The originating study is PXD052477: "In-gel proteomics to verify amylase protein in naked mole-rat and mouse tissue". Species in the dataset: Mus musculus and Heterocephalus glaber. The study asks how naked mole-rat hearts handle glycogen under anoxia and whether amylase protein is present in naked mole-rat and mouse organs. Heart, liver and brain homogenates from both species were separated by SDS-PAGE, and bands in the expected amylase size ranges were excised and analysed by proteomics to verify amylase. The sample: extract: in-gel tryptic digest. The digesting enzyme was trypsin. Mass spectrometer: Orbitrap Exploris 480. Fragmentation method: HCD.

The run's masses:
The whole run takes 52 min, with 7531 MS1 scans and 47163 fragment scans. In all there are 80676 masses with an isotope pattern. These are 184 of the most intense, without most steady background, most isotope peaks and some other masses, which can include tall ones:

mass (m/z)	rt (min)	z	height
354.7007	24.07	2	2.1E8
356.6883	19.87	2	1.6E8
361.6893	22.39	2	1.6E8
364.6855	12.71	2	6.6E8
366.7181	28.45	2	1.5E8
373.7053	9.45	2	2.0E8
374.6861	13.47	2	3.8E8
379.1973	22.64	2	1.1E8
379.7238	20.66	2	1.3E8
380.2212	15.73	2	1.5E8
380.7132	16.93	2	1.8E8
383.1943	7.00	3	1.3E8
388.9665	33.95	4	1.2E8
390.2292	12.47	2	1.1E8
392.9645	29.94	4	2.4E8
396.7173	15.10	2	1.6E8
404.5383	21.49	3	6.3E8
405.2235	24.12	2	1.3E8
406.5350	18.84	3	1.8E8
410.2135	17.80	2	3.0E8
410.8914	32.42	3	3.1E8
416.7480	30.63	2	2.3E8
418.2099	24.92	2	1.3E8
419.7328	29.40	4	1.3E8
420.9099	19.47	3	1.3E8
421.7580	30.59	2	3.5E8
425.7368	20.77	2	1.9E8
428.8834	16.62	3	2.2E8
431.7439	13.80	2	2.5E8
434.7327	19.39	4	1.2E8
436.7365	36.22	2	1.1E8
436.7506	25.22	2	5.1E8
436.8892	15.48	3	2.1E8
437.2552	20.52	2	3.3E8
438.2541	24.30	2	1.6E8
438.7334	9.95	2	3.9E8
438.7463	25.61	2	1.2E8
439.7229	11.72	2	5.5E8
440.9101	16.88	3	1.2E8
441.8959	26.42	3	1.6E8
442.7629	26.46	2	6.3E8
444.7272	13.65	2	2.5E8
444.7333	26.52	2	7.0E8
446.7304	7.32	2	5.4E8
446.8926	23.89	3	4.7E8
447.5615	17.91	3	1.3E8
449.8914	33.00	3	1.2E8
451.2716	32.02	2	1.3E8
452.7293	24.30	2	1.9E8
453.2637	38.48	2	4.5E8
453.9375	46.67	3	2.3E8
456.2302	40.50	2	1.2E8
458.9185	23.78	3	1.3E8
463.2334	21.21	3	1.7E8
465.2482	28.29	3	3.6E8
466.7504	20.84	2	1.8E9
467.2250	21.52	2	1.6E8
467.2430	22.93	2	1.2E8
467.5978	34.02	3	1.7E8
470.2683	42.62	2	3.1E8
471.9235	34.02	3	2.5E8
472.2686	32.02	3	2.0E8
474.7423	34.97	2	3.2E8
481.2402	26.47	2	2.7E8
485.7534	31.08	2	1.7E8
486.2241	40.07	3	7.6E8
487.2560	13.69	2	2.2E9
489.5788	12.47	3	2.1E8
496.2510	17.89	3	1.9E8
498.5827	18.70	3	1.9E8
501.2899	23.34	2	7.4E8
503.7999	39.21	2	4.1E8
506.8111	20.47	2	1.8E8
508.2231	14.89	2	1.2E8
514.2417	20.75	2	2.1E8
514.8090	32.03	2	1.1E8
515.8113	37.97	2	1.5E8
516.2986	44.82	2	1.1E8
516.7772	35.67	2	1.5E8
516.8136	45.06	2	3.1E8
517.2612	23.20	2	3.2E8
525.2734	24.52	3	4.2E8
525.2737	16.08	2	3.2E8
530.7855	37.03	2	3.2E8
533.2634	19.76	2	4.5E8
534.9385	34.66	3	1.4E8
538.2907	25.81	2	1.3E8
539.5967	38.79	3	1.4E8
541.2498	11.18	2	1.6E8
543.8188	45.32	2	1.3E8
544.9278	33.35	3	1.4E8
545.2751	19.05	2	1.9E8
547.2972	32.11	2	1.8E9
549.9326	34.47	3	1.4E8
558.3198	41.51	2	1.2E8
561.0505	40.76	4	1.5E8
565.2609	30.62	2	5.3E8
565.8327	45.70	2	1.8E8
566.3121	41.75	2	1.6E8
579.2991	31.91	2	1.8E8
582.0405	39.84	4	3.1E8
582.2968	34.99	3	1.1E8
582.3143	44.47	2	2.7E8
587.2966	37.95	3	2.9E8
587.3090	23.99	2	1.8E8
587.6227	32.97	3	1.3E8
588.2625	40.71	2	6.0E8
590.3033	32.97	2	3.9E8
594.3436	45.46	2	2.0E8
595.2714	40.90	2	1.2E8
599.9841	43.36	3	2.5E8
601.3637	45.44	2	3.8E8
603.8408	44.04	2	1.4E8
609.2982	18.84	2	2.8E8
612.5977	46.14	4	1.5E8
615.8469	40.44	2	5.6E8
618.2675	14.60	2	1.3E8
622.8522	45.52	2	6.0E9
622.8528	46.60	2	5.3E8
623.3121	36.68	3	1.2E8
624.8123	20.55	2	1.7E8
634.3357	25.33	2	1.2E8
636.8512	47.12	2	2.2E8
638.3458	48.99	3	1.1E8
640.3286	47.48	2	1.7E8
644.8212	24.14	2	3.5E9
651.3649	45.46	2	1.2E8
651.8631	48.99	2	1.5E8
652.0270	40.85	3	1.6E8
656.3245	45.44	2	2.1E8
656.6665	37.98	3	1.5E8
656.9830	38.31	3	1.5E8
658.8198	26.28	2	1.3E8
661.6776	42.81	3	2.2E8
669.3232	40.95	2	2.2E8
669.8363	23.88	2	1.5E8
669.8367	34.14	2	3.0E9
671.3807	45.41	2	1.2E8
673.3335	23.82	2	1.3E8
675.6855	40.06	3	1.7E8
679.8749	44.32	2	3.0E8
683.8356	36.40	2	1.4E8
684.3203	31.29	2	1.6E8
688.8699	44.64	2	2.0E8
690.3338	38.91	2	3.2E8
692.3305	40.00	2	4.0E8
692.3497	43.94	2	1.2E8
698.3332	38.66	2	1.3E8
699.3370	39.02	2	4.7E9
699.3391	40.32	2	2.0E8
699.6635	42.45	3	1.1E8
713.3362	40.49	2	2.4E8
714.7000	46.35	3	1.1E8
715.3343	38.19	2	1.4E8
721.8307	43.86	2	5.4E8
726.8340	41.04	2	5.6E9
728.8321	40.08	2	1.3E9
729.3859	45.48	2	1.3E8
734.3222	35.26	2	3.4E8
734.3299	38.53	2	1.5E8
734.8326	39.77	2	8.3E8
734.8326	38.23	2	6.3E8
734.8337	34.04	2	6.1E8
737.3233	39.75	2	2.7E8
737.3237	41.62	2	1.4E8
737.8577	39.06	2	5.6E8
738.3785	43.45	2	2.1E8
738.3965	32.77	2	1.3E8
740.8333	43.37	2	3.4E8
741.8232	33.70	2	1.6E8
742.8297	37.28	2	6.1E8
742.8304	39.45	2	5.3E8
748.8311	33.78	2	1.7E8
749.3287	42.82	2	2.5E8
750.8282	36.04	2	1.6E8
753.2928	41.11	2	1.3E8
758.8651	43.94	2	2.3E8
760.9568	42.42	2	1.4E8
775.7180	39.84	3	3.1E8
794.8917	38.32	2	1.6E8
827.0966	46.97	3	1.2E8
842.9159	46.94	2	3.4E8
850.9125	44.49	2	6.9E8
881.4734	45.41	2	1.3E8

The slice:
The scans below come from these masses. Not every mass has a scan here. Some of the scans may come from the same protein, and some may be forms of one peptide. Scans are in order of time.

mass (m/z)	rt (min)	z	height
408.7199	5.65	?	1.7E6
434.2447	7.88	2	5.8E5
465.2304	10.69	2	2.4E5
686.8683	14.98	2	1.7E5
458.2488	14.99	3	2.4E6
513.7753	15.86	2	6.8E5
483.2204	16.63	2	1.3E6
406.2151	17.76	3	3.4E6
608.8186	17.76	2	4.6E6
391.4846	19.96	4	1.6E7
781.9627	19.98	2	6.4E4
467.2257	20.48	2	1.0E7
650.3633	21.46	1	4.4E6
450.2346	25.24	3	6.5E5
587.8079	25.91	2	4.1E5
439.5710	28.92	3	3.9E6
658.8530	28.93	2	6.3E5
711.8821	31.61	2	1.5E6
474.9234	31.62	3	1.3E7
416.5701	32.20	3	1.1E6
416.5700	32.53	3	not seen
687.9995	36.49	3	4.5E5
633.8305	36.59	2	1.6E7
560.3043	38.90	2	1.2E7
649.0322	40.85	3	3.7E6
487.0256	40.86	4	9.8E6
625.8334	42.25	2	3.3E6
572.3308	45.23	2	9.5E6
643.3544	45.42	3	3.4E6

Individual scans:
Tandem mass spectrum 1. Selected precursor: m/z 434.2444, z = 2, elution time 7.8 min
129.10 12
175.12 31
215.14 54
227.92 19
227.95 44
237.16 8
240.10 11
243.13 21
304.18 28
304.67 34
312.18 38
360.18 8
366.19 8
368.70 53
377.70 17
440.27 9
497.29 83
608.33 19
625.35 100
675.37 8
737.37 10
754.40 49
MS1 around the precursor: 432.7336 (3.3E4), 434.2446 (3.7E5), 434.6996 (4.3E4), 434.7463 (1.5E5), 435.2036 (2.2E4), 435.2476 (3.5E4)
Sequence: LEQGKHR (high)
Source protein: 3-hydroxyanthranilate 3,4-dioxygenase (Haao, A0AAX6NY29, Heterocephalus glaber)
Peak identities: 175.12 = y1; 215.14 = a2; 243.13 = b2; 304.67 = y5-NH3++; 312.18 = y2; 368.70 = y6-H2O++; 377.70 = y6++; 440.27 = y3; 497.29 = y4; 608.33 = y5-NH3; 625.35 = y5; 737.37 = y6-NH3; 754.40 = y6

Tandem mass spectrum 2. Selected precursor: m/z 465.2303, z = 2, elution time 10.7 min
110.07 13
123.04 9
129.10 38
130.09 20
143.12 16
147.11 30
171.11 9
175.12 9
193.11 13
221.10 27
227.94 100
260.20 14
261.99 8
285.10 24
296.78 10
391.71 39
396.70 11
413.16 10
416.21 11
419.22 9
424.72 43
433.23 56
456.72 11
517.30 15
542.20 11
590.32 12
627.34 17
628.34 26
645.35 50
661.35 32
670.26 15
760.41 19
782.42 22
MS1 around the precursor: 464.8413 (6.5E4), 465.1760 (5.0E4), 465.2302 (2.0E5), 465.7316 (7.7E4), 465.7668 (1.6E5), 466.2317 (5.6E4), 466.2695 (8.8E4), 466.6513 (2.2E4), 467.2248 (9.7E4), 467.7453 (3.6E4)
Sequence: M(ox)HQEQLK (high)
Source protein: 3-hydroxyanthranilate 3,4-dioxygenase (Haao, A0AAX6NY29, Heterocephalus glaber)
Peak identities: 110.07 = immonium H; 129.10 = y1-H2O; 130.09 = y1-NH3; 147.11 = y1; 221.10 = b2-CH4SO; 260.20 = y2; 285.10 = b2; 391.71 = y6++; 413.16 = b3; 433.23 = precursor-CH4SO++; 456.72 = precursor-NH3++; 517.30 = y4; 542.20 = b4; 627.34 = y5-H2O; 628.34 = y5-NH3; 645.35 = y5; 670.26 = b5; 782.42 = y6

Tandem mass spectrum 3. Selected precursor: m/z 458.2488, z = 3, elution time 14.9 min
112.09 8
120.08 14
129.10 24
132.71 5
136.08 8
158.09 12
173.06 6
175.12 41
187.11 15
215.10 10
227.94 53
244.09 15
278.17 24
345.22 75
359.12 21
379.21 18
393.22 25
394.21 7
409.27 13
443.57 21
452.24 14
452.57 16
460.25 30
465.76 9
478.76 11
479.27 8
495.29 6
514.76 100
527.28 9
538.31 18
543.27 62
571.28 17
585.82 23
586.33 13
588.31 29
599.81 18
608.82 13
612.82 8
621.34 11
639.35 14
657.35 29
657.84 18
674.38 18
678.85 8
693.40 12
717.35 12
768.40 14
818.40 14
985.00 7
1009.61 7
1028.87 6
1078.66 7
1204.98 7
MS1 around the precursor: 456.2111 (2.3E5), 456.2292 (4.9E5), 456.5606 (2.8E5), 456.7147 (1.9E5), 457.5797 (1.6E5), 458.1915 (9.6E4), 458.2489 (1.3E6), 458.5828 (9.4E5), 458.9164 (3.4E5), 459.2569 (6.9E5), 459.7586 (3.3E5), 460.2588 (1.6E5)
Sequence: RRLETEQDGLR (high)
Source protein: 3-hydroxyanthranilate 3,4-dioxygenase (Haao, A0AAX6NY29, Heterocephalus glaber)
Peak identities: 112.09 = immonium R-NH3; 158.09 = y1-NH3; 173.06 = DG internal; 175.12 = y1; 244.09 = QD internal; 278.17 = b4++; 345.22 = y3; 393.22 = b6++; 409.27 = b3-NH3; 452.24 = precursor-H2O+++; 452.57 = precursor-NH3+++; 460.25 = y4; 514.76 = b8++; 538.31 = b4-NH3; 543.27 = b9++; 571.28 = y5-NH3; 588.31 = y5; 599.81 = b10++; 608.82 = y10++; 639.35 = b5-NH3; 717.35 = y6; 768.40 = b6-NH3; 818.40 = y7

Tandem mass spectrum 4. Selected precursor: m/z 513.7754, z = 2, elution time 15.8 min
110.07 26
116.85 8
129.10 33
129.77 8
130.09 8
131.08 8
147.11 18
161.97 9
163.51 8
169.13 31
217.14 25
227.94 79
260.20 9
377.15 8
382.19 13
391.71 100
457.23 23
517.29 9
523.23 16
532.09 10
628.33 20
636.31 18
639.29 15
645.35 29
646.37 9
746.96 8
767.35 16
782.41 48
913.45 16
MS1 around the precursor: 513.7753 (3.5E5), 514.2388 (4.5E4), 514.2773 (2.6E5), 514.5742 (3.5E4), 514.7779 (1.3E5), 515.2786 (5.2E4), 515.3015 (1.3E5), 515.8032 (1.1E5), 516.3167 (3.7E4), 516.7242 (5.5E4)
Compared with scan 2, the neutral mass is about 97.09 Da heavier. Recurring here: scan 2's y1, y2, y4, y5, y6 and y6++. Moved by the same mass: that scan's b2 to 382.19 (b3 here), b4 to 639.29 (b5 here), b5 to 767.35 (b6 here).
Sequence: LMHQEQLK (high)
Source protein: 3-hydroxyanthranilate 3,4-dioxygenase (Haao, A0AAX6NY29, Heterocephalus glaber)
Peak identities: 110.07 = immonium H; 129.10 = y1-H2O; 130.09 = y1-NH3; 147.11 = y1; 217.14 = a2; 260.20 = y2; 382.19 = b3; 391.71 = y6++; 457.23 = y7++; 517.29 = y4; 523.23 = HQEQ internal; 628.33 = y5-NH3; 639.29 = b5; 645.35 = y5; 767.35 = b6; 782.41 = y6; 913.45 = y7

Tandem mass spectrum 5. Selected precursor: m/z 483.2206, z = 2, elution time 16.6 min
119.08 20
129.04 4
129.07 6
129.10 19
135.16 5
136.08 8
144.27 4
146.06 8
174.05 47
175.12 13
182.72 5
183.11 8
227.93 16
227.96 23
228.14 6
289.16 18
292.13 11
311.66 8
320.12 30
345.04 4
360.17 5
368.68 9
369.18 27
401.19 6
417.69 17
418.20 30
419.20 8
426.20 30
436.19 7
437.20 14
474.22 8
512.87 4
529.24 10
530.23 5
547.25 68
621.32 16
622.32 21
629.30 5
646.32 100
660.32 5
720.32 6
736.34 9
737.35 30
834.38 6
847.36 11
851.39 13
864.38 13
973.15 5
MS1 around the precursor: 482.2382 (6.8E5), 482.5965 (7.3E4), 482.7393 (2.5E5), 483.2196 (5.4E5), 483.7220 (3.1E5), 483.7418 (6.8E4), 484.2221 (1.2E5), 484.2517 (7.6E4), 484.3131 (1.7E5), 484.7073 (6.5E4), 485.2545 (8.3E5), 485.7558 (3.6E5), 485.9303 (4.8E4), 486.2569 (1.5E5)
Sequence: TW(diox)VEENR (fairly high)
Source protein: 3-hydroxyanthranilate 3,4-dioxygenase (Haao, A0AAX6NY29, Heterocephalus glaber)
Peak identities: 175.12 = y1; 289.16 = y2; 292.13 = a2; 320.12 = b2; 401.19 = b3-H2O; 418.20 = y3; 419.20 = b3; 474.22 = precursor-H2O++; 529.24 = y4-H2O; 530.23 = b4-H2O; 547.25 = y4; 646.32 = y5; 847.36 = y6-NH3; 864.38 = y6

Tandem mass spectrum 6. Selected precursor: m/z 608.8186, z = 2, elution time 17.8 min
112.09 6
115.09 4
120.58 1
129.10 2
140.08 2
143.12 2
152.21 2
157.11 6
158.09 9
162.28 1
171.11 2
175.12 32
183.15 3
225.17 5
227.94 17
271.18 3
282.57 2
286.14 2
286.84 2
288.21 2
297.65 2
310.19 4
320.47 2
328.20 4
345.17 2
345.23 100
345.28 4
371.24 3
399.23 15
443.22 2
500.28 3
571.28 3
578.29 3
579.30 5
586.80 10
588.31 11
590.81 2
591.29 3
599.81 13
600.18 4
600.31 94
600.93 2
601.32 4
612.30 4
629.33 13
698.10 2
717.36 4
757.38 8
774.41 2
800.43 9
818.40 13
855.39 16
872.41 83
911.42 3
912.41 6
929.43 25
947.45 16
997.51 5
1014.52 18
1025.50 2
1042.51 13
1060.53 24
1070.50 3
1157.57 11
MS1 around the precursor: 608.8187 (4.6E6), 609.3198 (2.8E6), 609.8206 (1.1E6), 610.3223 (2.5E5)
Against scan 3, this peptide measures about 156.10 Da lighter. Shared peaks include that scan's y1, y3, y5, y6 and y7.
Sequence: RLETEQDGLR (high)
Source protein: 3-hydroxyanthranilate 3,4-dioxygenase (Haao, A0AAX6NY29, Heterocephalus glaber)
Peak identities: 112.09 = immonium R-NH3; 143.12 = GL-CO internal; 157.11 = y1-H2O; 158.09 = y1-NH3; 171.11 = GL internal; 175.12 = y1; 271.18 = y2-NH3; 286.14 = DGL internal; 288.21 = y2; 328.20 = y3-NH3; 345.23 = y3; 371.24 = a3; 399.23 = b3; 500.28 = b4; 571.28 = y5-NH3; 588.31 = y5; 599.81 = precursor-H2O++; 600.31 = precursor-NH3++; 612.30 = b5-NH3; 629.33 = b5; 717.36 = y6; 757.38 = b6; 818.40 = y7; 855.39 = b7-NH3; 872.41 = b7; 911.42 = b8-H2O; 912.41 = b8-NH3; 929.43 = b8; 947.45 = y8; 1014.52 = a9; 1042.51 = b9; 1060.53 = y9

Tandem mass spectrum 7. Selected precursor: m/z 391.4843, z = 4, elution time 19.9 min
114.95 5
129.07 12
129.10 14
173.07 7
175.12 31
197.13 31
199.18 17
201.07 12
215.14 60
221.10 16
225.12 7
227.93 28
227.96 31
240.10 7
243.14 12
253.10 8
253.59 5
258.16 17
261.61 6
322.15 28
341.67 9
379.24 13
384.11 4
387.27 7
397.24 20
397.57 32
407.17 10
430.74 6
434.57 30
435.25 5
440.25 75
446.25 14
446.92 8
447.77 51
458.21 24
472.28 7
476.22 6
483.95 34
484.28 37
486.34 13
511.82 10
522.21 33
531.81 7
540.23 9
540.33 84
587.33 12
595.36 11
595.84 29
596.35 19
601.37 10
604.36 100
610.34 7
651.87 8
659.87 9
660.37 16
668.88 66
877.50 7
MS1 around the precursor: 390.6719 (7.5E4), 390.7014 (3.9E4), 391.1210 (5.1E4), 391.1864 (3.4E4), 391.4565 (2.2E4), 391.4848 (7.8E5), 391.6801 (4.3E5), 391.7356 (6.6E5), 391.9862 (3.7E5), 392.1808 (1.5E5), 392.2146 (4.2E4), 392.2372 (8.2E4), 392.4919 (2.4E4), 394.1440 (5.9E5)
Sequence: ILEQGKHRDVVIR (high)
Source protein: 3-hydroxyanthranilate 3,4-dioxygenase (Haao, A0AAX6NY29, Heterocephalus glaber)
Peak identities: 175.12 = y1; 199.18 = a2; 215.14 = LE-CO internal; 225.12 = LE-H2O internal; 243.14 = LE internal; 379.24 = y6++; 387.27 = y3; 446.25 = y11+++; 447.77 = y7++; 483.95 = y12+++; 484.28 = b4; 486.34 = y4; 511.82 = y8++; 531.81 = y9-NH3++; 540.33 = y9++; 595.36 = y10-H2O++; 595.84 = y10-NH3++; 601.37 = y5; 604.36 = y10++; 659.87 = y11-H2O++; 660.37 = y11-NH3++; 668.88 = y11++; 877.50 = y7-NH3

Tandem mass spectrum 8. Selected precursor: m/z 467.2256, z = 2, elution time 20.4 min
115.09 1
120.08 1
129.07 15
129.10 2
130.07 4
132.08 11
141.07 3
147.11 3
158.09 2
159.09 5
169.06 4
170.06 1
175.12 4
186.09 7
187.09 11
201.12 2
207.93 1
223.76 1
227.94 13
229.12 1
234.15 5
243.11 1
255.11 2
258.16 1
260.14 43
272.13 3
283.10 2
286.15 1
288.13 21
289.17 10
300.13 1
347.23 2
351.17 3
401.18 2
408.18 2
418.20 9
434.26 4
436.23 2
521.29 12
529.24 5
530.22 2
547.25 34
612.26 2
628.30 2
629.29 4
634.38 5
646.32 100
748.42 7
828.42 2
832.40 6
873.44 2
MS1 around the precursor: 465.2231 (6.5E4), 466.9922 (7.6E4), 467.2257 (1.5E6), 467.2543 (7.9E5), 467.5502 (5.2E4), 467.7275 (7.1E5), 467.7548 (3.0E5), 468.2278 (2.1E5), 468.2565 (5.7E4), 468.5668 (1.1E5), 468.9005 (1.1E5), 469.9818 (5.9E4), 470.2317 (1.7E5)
Against scan 5, the neutral mass is about 31.99 Da lighter. Shared peaks include scan 5's y1, y2, y3, y4 and y5. Shifted by that mass: scan 5's b2 to 288.13, y6 to 832.40.
Sequence: TWVEENR (high)
Source protein: 3-hydroxyanthranilate 3,4-dioxygenase (Haao, A0AAX6NY29, Heterocephalus glaber)
Peak identities: 158.09 = y1-NH3; 159.09 = immonium W; 175.12 = y1; 201.12 = VE-CO internal; 229.12 = VE internal; 260.14 = a2; 272.13 = y2-NH3; 288.13 = b2; 289.17 = y2; 401.18 = y3-NH3; 408.18 = y6-NH3++; 418.20 = y3; 529.24 = y4-H2O; 530.22 = y4-NH3; 547.25 = y4; 628.30 = y5-H2O; 629.29 = y5-NH3; 646.32 = y5; 832.40 = y6
Likely co-fragmented peptide: ANNLSSLSK, 2+, precursor 467.26. Ions: 147.11 = y1; 186.09 = b2; 234.15 = y2; 300.13 = b3; 347.23 = y3; 434.26 = y4; 521.29 = y5; 634.38 = y6; 748.42 = y7

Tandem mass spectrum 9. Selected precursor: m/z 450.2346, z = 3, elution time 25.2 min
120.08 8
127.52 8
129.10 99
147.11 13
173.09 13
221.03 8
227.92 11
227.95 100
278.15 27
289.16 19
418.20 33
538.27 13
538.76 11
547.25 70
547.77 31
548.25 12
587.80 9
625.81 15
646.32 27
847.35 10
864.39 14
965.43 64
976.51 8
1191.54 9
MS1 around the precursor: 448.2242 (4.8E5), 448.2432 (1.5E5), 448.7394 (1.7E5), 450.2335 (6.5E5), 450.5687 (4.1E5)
Relative to scan 5, this peptide measures about 383.26 Da heavier. Recurring here: that scan's y2, y3, y4, y5 and y6.
Sequence: VGVKTW(diox)VEENR (fairly high)
Source protein: 3-hydroxyanthranilate 3,4-dioxygenase (Haao, A0AAX6NY29, Heterocephalus glaber)
Peak identities: 129.10 = a2; 289.16 = y2; 418.20 = y3; 538.27 = y8-H2O++; 538.76 = y8-NH3++; 547.25 = y4; 587.80 = b10++; 646.32 = y5; 847.35 = y6-NH3; 864.39 = y6; 965.43 = y7

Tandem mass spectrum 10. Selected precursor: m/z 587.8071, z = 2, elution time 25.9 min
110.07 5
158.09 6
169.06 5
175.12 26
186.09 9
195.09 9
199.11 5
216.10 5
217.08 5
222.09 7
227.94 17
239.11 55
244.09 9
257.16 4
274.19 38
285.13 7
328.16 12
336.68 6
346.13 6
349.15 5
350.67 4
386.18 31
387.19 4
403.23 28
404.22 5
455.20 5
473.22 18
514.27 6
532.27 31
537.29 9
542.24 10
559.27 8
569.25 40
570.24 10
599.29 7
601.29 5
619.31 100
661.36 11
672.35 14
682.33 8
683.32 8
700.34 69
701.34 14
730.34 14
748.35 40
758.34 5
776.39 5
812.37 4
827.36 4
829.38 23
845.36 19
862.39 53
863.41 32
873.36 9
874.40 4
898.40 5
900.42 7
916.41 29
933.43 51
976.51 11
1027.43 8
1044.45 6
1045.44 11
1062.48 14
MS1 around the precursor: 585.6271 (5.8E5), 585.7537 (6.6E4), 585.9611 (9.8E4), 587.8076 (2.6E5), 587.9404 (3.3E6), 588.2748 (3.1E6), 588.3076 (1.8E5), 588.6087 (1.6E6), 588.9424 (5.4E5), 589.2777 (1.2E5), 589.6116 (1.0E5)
Sequence: TPLSDSGITQR (fairly high)
Source protein: N(6)-L-threonylcarbamoyladenine synthase (GW7_14829, G5B5Q7, Heterocephalus glaber)
Peak identities: 158.09 = y1-NH3; 175.12 = y1; 199.11 = b2; 387.19 = y3-NH3; 404.22 = y3; 537.29 = y10++; 601.29 = b6; 661.36 = y6; 776.39 = y7; 863.41 = y8; 976.51 = y9
Likely co-fragmented peptide: THFSNIEANESEEVR, 3+, precursor 587.94. Ions: 239.11 = b2; 274.19 = y2; 386.18 = b3; 403.23 = y3; 473.22 = b4; 532.27 = y4; 619.31 = y5; 700.34 = b6; 748.35 = y6; 829.38 = b7; 862.39 = y7; 900.42 = b8; 933.43 = y8; 1062.48 = y9

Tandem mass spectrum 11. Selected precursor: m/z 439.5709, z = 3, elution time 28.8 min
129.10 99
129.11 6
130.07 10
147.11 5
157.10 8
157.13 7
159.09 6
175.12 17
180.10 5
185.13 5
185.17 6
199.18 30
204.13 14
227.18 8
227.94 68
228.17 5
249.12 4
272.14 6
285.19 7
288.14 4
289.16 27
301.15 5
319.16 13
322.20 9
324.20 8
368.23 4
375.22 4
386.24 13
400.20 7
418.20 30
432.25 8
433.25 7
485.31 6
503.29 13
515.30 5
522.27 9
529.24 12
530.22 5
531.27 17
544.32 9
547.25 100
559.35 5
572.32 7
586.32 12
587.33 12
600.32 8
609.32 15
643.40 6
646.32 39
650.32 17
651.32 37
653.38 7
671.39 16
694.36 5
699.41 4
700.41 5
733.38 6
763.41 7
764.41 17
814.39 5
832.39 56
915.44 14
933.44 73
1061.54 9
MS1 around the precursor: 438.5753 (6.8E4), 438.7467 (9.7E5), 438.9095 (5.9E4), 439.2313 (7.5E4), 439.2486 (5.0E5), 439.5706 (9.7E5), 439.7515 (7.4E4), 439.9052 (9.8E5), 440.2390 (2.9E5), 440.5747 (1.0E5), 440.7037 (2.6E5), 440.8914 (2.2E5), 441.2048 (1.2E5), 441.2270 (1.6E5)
Against scan 9, the neutral mass is about 31.99 Da lighter. The peaks in common include that scan's y2, y3, y4 and y5. Shifted by that mass: scan 9's y6 to 832.39, y7 to 933.44.
Sequence: VGVKTWVEENR (high)
Source protein: 3-hydroxyanthranilate 3,4-dioxygenase (Haao, A0AAX6NY29, Heterocephalus glaber)
Peak identities: 129.10 = a2; 129.11 = immonium R; 157.10 = b2; 159.09 = immonium W; 175.12 = y1; 228.17 = a3; 272.14 = y2-NH3; 285.19 = GVK internal; 289.16 = y2; 386.24 = GVKT internal; 400.20 = y3-H2O; 418.20 = y3; 485.31 = b5; 515.30 = VKTW internal; 522.27 = y8-H2O++; 529.24 = y4-H2O; 530.22 = y4-NH3; 531.27 = y8++; 547.25 = y4; 600.32 = y10-H2O++; 609.32 = y10++; 646.32 = y5; 653.38 = b6-H2O; 671.39 = b6; 814.39 = y6-H2O; 832.39 = y6; 915.44 = y7-H2O; 933.44 = y7; 1061.54 = y8

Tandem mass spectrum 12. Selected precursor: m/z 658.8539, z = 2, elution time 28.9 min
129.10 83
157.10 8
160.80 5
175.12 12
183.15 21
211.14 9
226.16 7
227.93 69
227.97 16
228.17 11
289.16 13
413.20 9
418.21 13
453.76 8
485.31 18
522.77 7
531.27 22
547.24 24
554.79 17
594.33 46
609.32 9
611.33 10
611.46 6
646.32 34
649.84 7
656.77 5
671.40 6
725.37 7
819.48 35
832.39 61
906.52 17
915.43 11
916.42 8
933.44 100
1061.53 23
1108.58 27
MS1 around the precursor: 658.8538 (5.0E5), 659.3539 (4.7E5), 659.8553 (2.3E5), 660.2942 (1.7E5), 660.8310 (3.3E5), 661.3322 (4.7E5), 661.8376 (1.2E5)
Same neutral mass as scan 11, at another charge and at about the same time. Shared peaks include scan 11's y3, y4, y5, y6, y7, y8, y8++ and y10++.
Sequence: VGVKTWVEENR (high)
Source protein: 3-hydroxyanthranilate 3,4-dioxygenase (Haao, A0AAX6NY29, Heterocephalus glaber)
Peak identities: 129.10 = a2; 157.10 = b2; 175.12 = y1; 228.17 = a3; 289.16 = y2; 418.21 = y3; 485.31 = b5; 522.77 = y8-NH3++; 531.27 = y8++; 547.24 = y4; 609.32 = y10++; 646.32 = y5; 649.84 = precursor-H2O++; 671.40 = b6; 832.39 = y6; 915.43 = y7-H2O; 916.42 = y7-NH3; 933.44 = y7; 1061.53 = y8

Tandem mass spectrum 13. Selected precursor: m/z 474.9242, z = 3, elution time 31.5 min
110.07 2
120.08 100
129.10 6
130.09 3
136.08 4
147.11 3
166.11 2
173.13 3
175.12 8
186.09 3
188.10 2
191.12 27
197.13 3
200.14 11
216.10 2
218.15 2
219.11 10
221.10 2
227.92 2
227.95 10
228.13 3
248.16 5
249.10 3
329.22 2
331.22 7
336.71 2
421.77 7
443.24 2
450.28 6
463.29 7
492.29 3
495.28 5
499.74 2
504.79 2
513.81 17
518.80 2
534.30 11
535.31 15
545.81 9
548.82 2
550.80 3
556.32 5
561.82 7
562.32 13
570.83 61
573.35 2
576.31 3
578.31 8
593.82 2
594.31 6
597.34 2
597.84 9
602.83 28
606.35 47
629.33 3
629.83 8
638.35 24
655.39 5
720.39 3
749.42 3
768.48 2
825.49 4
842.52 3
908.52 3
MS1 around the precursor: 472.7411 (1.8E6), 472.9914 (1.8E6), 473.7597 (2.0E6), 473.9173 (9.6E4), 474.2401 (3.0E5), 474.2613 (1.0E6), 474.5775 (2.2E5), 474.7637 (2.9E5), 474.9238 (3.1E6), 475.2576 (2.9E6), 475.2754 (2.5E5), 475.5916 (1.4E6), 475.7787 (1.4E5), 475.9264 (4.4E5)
Sequence: FANTM(ox)GLVIERR (high)
Source protein: 3-hydroxyanthranilate 3,4-dioxygenase (Haao, A0AAX6NY29, Heterocephalus glaber)
Peak identities: 120.08 = immonium F; 166.11 = y2++; 175.12 = y1; 186.09 = AN internal; 188.10 = NT-CO internal; 191.12 = a2; 216.10 = NT internal; 219.11 = b2; 331.22 = y2; 336.71 = y5++; 421.77 = y7++; 443.24 = y3-NH3; 463.29 = y8-CH4SO++; 495.28 = y8++; 513.81 = y9-CH4SO++; 545.81 = y9++; 556.32 = y4-NH3; 570.83 = y10-CH4SO++; 573.35 = y4; 593.82 = y10-H2O++; 594.31 = y10-NH3++; 602.83 = y10++; 606.35 = y11-CH4SO++; 629.83 = y11-NH3++; 638.35 = y11++; 655.39 = y5-NH3; 768.48 = y6-NH3; 825.49 = y7-NH3; 842.52 = y7

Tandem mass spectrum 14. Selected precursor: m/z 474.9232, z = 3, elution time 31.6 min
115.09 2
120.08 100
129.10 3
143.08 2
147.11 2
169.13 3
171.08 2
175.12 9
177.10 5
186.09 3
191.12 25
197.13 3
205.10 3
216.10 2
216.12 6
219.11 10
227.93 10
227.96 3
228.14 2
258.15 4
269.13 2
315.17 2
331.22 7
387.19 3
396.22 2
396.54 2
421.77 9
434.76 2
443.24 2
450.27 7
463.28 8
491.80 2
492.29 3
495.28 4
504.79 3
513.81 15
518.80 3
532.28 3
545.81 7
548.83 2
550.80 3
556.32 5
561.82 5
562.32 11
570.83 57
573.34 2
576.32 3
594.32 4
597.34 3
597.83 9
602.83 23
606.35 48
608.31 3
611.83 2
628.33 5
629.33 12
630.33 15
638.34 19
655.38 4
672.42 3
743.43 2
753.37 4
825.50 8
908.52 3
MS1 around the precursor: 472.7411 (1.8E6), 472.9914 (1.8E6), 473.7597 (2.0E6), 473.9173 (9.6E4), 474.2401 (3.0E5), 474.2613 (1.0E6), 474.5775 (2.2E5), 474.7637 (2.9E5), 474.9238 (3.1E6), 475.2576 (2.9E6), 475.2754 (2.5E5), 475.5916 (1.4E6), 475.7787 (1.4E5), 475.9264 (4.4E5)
Same precursor as scan 13 and at about the same time. The peaks in common include that scan's y1, y2, y4, y7++, y8++, y9++, y10++ and y11++.
Sequence: FANTM(ox)GLVIERR (high)
Source protein: 3-hydroxyanthranilate 3,4-dioxygenase (Haao, A0AAX6NY29, Heterocephalus glaber)
Peak identities: 120.08 = immonium F; 175.12 = y1; 186.09 = AN internal; 191.12 = a2; 216.10 = NT internal; 219.11 = b2; 331.22 = y2; 421.77 = y7++; 443.24 = y3-NH3; 463.28 = y8-CH4SO++; 495.28 = y8++; 513.81 = y9-CH4SO++; 545.81 = y9++; 556.32 = y4-NH3; 570.83 = y10-CH4SO++; 573.34 = y4; 594.32 = y10-NH3++; 602.83 = y10++; 606.35 = y11-CH4SO++; 638.34 = y11++; 655.38 = y5-NH3; 672.42 = y5; 825.50 = y7-NH3

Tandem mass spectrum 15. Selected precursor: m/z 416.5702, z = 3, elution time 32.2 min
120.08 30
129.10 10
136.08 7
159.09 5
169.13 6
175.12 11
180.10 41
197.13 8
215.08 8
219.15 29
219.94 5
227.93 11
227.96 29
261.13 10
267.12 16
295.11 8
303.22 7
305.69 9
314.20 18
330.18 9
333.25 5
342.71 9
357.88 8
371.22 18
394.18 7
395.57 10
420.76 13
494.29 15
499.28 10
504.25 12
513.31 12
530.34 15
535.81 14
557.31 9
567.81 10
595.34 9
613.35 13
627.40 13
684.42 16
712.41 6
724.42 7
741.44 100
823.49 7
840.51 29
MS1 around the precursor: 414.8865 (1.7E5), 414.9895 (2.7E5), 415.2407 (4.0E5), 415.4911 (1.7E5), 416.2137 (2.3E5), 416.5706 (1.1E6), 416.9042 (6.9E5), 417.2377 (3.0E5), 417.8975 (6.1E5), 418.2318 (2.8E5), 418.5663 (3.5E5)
Sequence: IM(ox)FVGGPNIRK (high)
Source protein: 3-hydroxyanthranilate 3,4-dioxygenase (Haao, A0AAX6NY29, Heterocephalus glaber)
Peak identities: 120.08 = immonium F; 129.10 = y1-H2O; 197.13 = b2-CH4SO; 261.13 = b2; 267.12 = M(ox)F-CO internal; 295.11 = M(ox)F internal; 303.22 = y2; 305.69 = y5-NH3++; 314.20 = y5++; 342.71 = y6++; 371.22 = y7++; 394.18 = M(ox)FV internal; 420.76 = y8++; 494.29 = y9++; 513.31 = y4-NH3; 530.34 = y4; 535.81 = y10-CH4SO++; 557.31 = b6-CH4SO; 567.81 = y10++; 627.40 = y5; 684.42 = y6; 741.44 = y7; 823.49 = y8-NH3; 840.51 = y8

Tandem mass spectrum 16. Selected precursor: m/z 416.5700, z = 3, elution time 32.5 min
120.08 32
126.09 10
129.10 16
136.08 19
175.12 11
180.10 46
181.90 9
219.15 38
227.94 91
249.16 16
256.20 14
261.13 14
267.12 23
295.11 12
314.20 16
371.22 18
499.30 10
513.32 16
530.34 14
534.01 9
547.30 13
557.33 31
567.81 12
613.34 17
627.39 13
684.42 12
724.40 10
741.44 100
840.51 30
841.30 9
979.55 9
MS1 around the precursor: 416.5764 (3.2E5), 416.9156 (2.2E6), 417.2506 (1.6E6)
The same precursor as scan 15 and at about the same time. Shared peaks include that scan's y4, y5, y5++, y6, y7, y7++, y8 and y10++.
Sequence: IM(ox)FVGGPNIRK (high)
Source protein: 3-hydroxyanthranilate 3,4-dioxygenase (Haao, A0AAX6NY29, Heterocephalus glaber)
Peak identities: 120.08 = immonium F; 129.10 = y1-H2O; 261.13 = b2; 267.12 = M(ox)F-CO internal; 295.11 = M(ox)F internal; 314.20 = y5++; 371.22 = y7++; 513.32 = y4-NH3; 530.34 = y4; 567.81 = y10++; 627.39 = y5; 684.42 = y6; 724.40 = y7-NH3; 741.44 = y7; 840.51 = y8

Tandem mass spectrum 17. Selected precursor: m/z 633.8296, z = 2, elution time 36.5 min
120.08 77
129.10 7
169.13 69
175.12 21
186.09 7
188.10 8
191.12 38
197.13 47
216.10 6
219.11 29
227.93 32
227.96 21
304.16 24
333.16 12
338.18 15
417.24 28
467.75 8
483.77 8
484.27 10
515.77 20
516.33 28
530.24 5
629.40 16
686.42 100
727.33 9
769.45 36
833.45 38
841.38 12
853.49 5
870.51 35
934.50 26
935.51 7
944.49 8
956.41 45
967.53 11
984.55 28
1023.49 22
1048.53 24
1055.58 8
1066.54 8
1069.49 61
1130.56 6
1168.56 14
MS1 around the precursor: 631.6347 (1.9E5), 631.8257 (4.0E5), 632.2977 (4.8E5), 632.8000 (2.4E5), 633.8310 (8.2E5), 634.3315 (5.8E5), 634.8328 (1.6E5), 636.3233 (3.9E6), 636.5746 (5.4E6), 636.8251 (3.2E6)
Relative to scan 14, the neutral mass is about 156.10 Da lighter. Shared peaks include that scan's b2 and y1. Shifted by that mass, divided by the ion's charge: scan 14's y4 to 417.24 (y3 here), y9++ to 467.75 (y8++ here).
Sequence: FANTM(ox)GLVIER (high)
Source protein: 3-hydroxyanthranilate 3,4-dioxygenase (Haao, A0AAX6NY29, Heterocephalus glaber)
Peak identities: 120.08 = immonium F; 175.12 = y1; 186.09 = AN internal; 188.10 = NT-CO internal; 191.12 = a2; 216.10 = NT internal; 219.11 = b2; 304.16 = y2; 333.16 = b3; 417.24 = y3; 467.75 = y8++; 515.77 = y9-H2O++; 629.40 = y5; 686.42 = y6; 769.45 = y7-CH4SO; 833.45 = y7; 870.51 = y8-CH4SO; 934.50 = y8; 984.55 = y9-CH4SO; 1048.53 = y9; 1055.58 = y10-CH4SO

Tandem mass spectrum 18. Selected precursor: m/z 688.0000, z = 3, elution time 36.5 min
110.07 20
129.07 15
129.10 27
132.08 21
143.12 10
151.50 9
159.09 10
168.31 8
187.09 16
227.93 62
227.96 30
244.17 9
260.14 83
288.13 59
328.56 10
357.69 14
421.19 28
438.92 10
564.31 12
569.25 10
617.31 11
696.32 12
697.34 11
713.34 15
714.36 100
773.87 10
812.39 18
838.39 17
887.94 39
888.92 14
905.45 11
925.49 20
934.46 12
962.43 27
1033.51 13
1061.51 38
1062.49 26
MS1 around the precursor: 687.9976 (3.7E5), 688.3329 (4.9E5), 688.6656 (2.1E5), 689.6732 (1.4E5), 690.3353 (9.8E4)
Sequence: TWVEENRASFQPPVC(cam)NK (fairly high)
Source protein: 3-hydroxyanthranilate 3,4-dioxygenase (Haao, A0AAX6NY29, Heterocephalus glaber)
Peak identities: 129.10 = y1-H2O; 159.09 = immonium W; 260.14 = a2; 288.13 = b2; 357.69 = y6++; 421.19 = y3; 617.31 = y5; 697.34 = y6-NH3; 714.36 = y6; 773.87 = y13++; 812.39 = b14-H2O++; 838.39 = y14++; 887.94 = y15++

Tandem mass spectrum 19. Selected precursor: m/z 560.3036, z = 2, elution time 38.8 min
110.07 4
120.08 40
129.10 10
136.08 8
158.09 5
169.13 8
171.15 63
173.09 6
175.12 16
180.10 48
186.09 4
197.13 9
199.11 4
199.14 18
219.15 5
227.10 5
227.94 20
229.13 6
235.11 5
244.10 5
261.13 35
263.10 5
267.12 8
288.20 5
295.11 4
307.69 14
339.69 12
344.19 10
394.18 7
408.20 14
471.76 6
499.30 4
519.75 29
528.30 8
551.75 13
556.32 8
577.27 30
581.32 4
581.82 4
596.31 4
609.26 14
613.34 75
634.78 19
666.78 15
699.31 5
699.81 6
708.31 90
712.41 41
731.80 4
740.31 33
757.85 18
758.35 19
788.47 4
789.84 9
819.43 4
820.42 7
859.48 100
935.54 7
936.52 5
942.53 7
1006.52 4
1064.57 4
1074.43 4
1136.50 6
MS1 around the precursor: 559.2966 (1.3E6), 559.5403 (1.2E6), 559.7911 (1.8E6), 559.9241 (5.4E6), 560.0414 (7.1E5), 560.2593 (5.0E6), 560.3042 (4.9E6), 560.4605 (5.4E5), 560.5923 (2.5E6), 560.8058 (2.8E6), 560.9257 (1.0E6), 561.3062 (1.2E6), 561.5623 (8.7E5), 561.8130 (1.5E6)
Relative to scan 16, this peptide measures about 128.10 Da lighter. The peaks in common include scan 16's b2. Moved by the same mass: that scan's y5 to 499.30 (y4 here), y6 to 556.32 (y5 here), y7 to 613.34 (y6 here), y8 to 712.41 (y7 here).
Sequence: IM(ox)FVGGPNIR (high)
Source protein: 3-hydroxyanthranilate 3,4-dioxygenase (Haao, A0AAX6NY29, Heterocephalus glaber)
Peak identities: 120.08 = immonium F; 158.09 = y1-NH3; 175.12 = y1; 197.13 = b2-CH4SO; 261.13 = b2; 288.20 = y2; 344.19 = b3-CH4SO; 394.18 = M(ox)FV internal; 408.20 = b3; 499.30 = y4; 528.30 = precursor-CH4SO++; 556.32 = y5; 613.34 = y6; 712.41 = y7; 859.48 = y8; 1006.52 = y9

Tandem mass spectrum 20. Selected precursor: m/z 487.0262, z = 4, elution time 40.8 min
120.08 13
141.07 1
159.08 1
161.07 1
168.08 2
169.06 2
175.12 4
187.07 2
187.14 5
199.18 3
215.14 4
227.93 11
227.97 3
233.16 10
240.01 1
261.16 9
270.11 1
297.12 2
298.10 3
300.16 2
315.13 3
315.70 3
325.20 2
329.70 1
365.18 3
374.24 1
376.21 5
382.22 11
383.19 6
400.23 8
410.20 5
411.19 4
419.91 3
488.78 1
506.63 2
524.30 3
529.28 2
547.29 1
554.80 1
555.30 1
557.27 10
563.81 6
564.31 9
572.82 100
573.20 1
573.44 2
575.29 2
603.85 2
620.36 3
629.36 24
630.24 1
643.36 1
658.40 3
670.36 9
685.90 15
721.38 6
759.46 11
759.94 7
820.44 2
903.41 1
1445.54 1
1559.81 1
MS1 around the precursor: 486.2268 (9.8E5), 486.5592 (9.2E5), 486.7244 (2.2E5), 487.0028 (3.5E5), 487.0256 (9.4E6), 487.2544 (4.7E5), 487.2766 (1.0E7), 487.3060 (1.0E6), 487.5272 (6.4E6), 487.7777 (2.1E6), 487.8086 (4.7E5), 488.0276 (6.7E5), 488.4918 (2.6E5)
Sequence: QGEIFLLPARVPHSPQR (high)
Source protein: 3-hydroxyanthranilate 3,4-dioxygenase (Haao, A0AAX6NY29, Heterocephalus glaber)
Peak identities: 120.08 = immonium F; 159.08 = GE-CO internal; 168.08 = b2-H2O; 169.06 = b2-NH3; 175.12 = y1; 187.07 = GE internal; 233.16 = IF-CO internal; 261.16 = IF internal; 297.12 = b3-H2O; 298.10 = b3-NH3; 300.16 = GEI internal; 315.13 = b3; 325.20 = PAR internal; 374.24 = IFL internal; 382.22 = y10+++; 400.23 = y3; 410.20 = b4-H2O; 411.19 = b4-NH3; 419.91 = y11+++; 488.78 = y8++; 506.63 = y13+++; 524.30 = y9++; 547.29 = a5; 557.27 = b5-H2O; 563.81 = y10-H2O++; 564.31 = y10-NH3++; 572.82 = y10++; 575.29 = b5; 603.85 = b11-H2O++; 620.36 = y11-H2O++; 629.36 = y11++; 670.36 = b6-H2O; 685.90 = y12++; 721.38 = y6; 820.44 = y7

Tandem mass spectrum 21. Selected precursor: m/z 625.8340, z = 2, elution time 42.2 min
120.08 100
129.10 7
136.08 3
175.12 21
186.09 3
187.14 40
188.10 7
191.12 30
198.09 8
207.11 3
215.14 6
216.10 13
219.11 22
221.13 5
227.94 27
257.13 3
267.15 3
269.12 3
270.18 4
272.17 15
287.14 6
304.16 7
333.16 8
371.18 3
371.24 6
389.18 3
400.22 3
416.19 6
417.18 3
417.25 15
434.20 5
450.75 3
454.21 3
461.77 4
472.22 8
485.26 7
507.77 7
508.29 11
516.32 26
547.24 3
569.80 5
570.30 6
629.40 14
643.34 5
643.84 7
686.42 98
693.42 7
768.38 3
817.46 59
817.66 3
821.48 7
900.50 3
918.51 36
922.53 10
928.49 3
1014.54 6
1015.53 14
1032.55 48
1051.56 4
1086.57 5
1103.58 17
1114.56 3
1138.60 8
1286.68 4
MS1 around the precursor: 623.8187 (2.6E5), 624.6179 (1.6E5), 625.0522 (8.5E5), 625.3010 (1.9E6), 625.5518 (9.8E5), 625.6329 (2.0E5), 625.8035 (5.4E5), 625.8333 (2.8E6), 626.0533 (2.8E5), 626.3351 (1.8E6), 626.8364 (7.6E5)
Compared with scan 17, the neutral mass is about 15.99 Da lighter. Shared peaks include scan 17's b2, b3, y1, y2, y3, y5 and y6. Moved by the same mass: scan 17's y7 to 817.46, y8 to 918.51, y9 to 1032.55.
Sequence: FANTMGLVIER (high)
Source protein: 3-hydroxyanthranilate 3,4-dioxygenase (Haao, A0AAX6NY29, Heterocephalus glaber)
Peak identities: 120.08 = immonium F; 175.12 = y1; 186.09 = AN internal; 188.10 = NT-CO internal; 191.12 = a2; 198.09 = NT-H2O internal; 216.10 = NT internal; 219.11 = b2; 270.18 = GLV internal; 287.14 = y2-NH3; 304.16 = y2; 333.16 = b3; 400.22 = y3-NH3; 416.19 = b4-H2O; 417.25 = y3; 434.20 = b4; 450.75 = y8-H2O++; 507.77 = y9-H2O++; 516.32 = y4; 547.24 = b5-H2O; 629.40 = y5; 686.42 = y6; 817.46 = y7; 900.50 = y8-H2O; 918.51 = y8; 1014.54 = y9-H2O; 1015.53 = y9-NH3; 1032.55 = y9; 1086.57 = y10-NH3; 1103.58 = y10

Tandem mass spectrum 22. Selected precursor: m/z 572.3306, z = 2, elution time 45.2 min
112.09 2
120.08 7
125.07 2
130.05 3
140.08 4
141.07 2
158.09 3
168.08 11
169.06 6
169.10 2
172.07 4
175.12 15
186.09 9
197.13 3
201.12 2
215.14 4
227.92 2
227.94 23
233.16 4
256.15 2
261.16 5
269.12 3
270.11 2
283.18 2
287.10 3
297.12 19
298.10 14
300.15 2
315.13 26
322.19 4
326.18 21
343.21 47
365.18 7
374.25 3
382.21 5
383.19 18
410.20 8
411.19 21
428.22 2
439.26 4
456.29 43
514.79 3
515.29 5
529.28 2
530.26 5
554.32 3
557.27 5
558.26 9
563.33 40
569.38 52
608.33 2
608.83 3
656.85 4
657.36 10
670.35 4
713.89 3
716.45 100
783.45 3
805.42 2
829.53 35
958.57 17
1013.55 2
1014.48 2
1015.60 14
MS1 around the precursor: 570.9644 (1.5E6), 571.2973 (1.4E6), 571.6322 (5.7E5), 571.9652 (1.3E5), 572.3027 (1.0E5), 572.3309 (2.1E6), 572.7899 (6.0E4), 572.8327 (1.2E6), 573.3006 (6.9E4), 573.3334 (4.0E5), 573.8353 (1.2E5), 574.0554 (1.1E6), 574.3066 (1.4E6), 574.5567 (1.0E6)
Sequence: QGEIFLLPAR (high)
Source protein: 3-hydroxyanthranilate 3,4-dioxygenase (Haao, A0AAX6NY29, Heterocephalus glaber)
Peak identities: 112.09 = immonium R-NH3; 120.08 = immonium F; 158.09 = a2; 168.08 = b2-H2O; 169.06 = b2-NH3; 169.10 = PA internal; 175.12 = y1; 186.09 = b2; 233.16 = IF-CO internal; 261.16 = IF internal; 297.12 = b3-H2O; 298.10 = b3-NH3; 300.15 = GEI internal; 315.13 = b3; 326.18 = y3-NH3; 343.21 = y3; 374.25 = IFL internal; 410.20 = b4-H2O; 411.19 = b4-NH3; 428.22 = b4; 439.26 = y4-NH3; 456.29 = y4; 557.27 = b5-H2O; 558.26 = b5-NH3; 563.33 = precursor-H2O++; 569.38 = y5; 670.35 = b6-H2O; 716.45 = y6; 783.45 = b7-H2O; 829.53 = y7; 958.57 = y8; 1015.60 = y9

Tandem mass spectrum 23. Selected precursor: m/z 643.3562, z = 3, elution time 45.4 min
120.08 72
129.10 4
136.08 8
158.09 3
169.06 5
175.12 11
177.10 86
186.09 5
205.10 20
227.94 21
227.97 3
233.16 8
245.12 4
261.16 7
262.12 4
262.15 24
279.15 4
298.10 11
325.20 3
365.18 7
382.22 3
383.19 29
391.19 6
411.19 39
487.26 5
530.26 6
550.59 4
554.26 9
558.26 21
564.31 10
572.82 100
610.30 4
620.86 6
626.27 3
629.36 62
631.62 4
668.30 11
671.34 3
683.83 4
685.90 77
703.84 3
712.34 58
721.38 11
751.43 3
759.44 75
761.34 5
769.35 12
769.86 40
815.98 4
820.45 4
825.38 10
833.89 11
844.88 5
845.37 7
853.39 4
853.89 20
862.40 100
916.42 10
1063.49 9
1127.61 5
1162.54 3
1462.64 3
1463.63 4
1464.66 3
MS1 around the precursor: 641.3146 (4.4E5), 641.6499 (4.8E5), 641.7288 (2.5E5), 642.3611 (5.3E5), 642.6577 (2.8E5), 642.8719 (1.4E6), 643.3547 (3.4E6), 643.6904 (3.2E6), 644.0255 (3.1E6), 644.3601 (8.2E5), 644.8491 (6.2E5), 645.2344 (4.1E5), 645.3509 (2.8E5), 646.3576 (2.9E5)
Relative to scan 20, the neutral mass is about 17.03 Da lighter. Shared peaks include that scan's y1, y6, y7, y10++, y11++ and y12++. Moved by the same mass: scan 20's b3 to 298.10, b5 to 558.26.
Sequence: (pyro)-QGEIFLLPARVPHSPQR (high)
Source protein: 3-hydroxyanthranilate 3,4-dioxygenase (Haao, A0AAX6NY29, Heterocephalus glaber)
Peak identities: 120.08 = immonium F; 158.09 = y1-NH3; 169.06 = b2; 175.12 = y1; 233.16 = IF-CO internal; 261.16 = IF internal; 298.10 = b3; 325.20 = PAR internal; 382.22 = y3-H2O; 383.19 = a4; 411.19 = b4; 487.26 = y4; 530.26 = a5; 558.26 = b5; 564.31 = y10-NH3++; 572.82 = y10++; 620.86 = y11-NH3++; 629.36 = y11++; 671.34 = b6; 685.90 = y12++; 721.38 = y6; 759.44 = y13++; 815.98 = y14++; 820.45 = y7; 1127.61 = y10-NH3
Likely co-fragmented peptide: GFGQDGFRFFTNYESR, 3+, precursor 643.30. Ions: 205.10 = b2; 262.12 = b3; 262.15 = y2; 391.19 = y3; 554.26 = y4; 668.30 = y5; 769.35 = y6; 916.42 = y7; 1063.49 = y8

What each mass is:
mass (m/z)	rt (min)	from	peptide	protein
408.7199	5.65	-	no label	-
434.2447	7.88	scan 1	LEQGKHR	Haao
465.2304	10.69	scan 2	M(ox)HQEQLK	Haao
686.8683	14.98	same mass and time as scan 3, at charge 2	RRLETEQDGLR	Haao
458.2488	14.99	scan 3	RRLETEQDGLR	Haao
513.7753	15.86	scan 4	LMHQEQLK	Haao
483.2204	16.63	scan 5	TW(diox)VEENR	Haao
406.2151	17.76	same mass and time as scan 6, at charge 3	RLETEQDGLR	Haao
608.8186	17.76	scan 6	RLETEQDGLR	Haao
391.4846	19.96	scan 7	ILEQGKHRDVVIR	Haao
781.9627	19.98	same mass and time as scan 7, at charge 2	ILEQGKHRDVVIR	Haao
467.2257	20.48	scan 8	TWVEENR	Haao
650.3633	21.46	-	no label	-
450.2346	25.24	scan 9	VGVKTW(diox)VEENR	Haao
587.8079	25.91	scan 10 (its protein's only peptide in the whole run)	TPLSDSGITQR	N(6)-L-threonylcarbamoyladenine synthase (G5B5Q7) (rests on one peptide)
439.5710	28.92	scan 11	VGVKTWVEENR	Haao
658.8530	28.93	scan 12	VGVKTWVEENR	Haao
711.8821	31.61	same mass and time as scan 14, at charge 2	FANTM(ox)GLVIERR	Haao
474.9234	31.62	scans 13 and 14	FANTM(ox)GLVIERR	Haao
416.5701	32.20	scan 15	IM(ox)FVGGPNIRK	Haao
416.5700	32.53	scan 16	IM(ox)FVGGPNIRK	Haao
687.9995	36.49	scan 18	TWVEENRASFQPPVC(cam)NK	Haao
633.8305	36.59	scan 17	FANTM(ox)GLVIER	Haao
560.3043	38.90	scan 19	IM(ox)FVGGPNIR	Haao
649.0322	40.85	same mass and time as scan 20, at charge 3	QGEIFLLPARVPHSPQR	Haao
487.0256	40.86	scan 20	QGEIFLLPARVPHSPQR	Haao
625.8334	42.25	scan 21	FANTMGLVIER	Haao
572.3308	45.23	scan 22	QGEIFLLPAR	Haao
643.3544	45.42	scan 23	(pyro)-QGEIFLLPARVPHSPQR	Haao

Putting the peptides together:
- Scans 1, 2, 3, 4, 5, 6, 7, 8, 9, 11, 12, 13, 14, 15, 16, 17, 18, 19, 20, 21, 22 and 23: 15 peptides of 3-hydroxyanthranilate 3,4-dioxygenase (Haao, A0AAX6NY29, Heterocephalus glaber). These scans cover residues 5-44 and 66-117 of its 286 residues.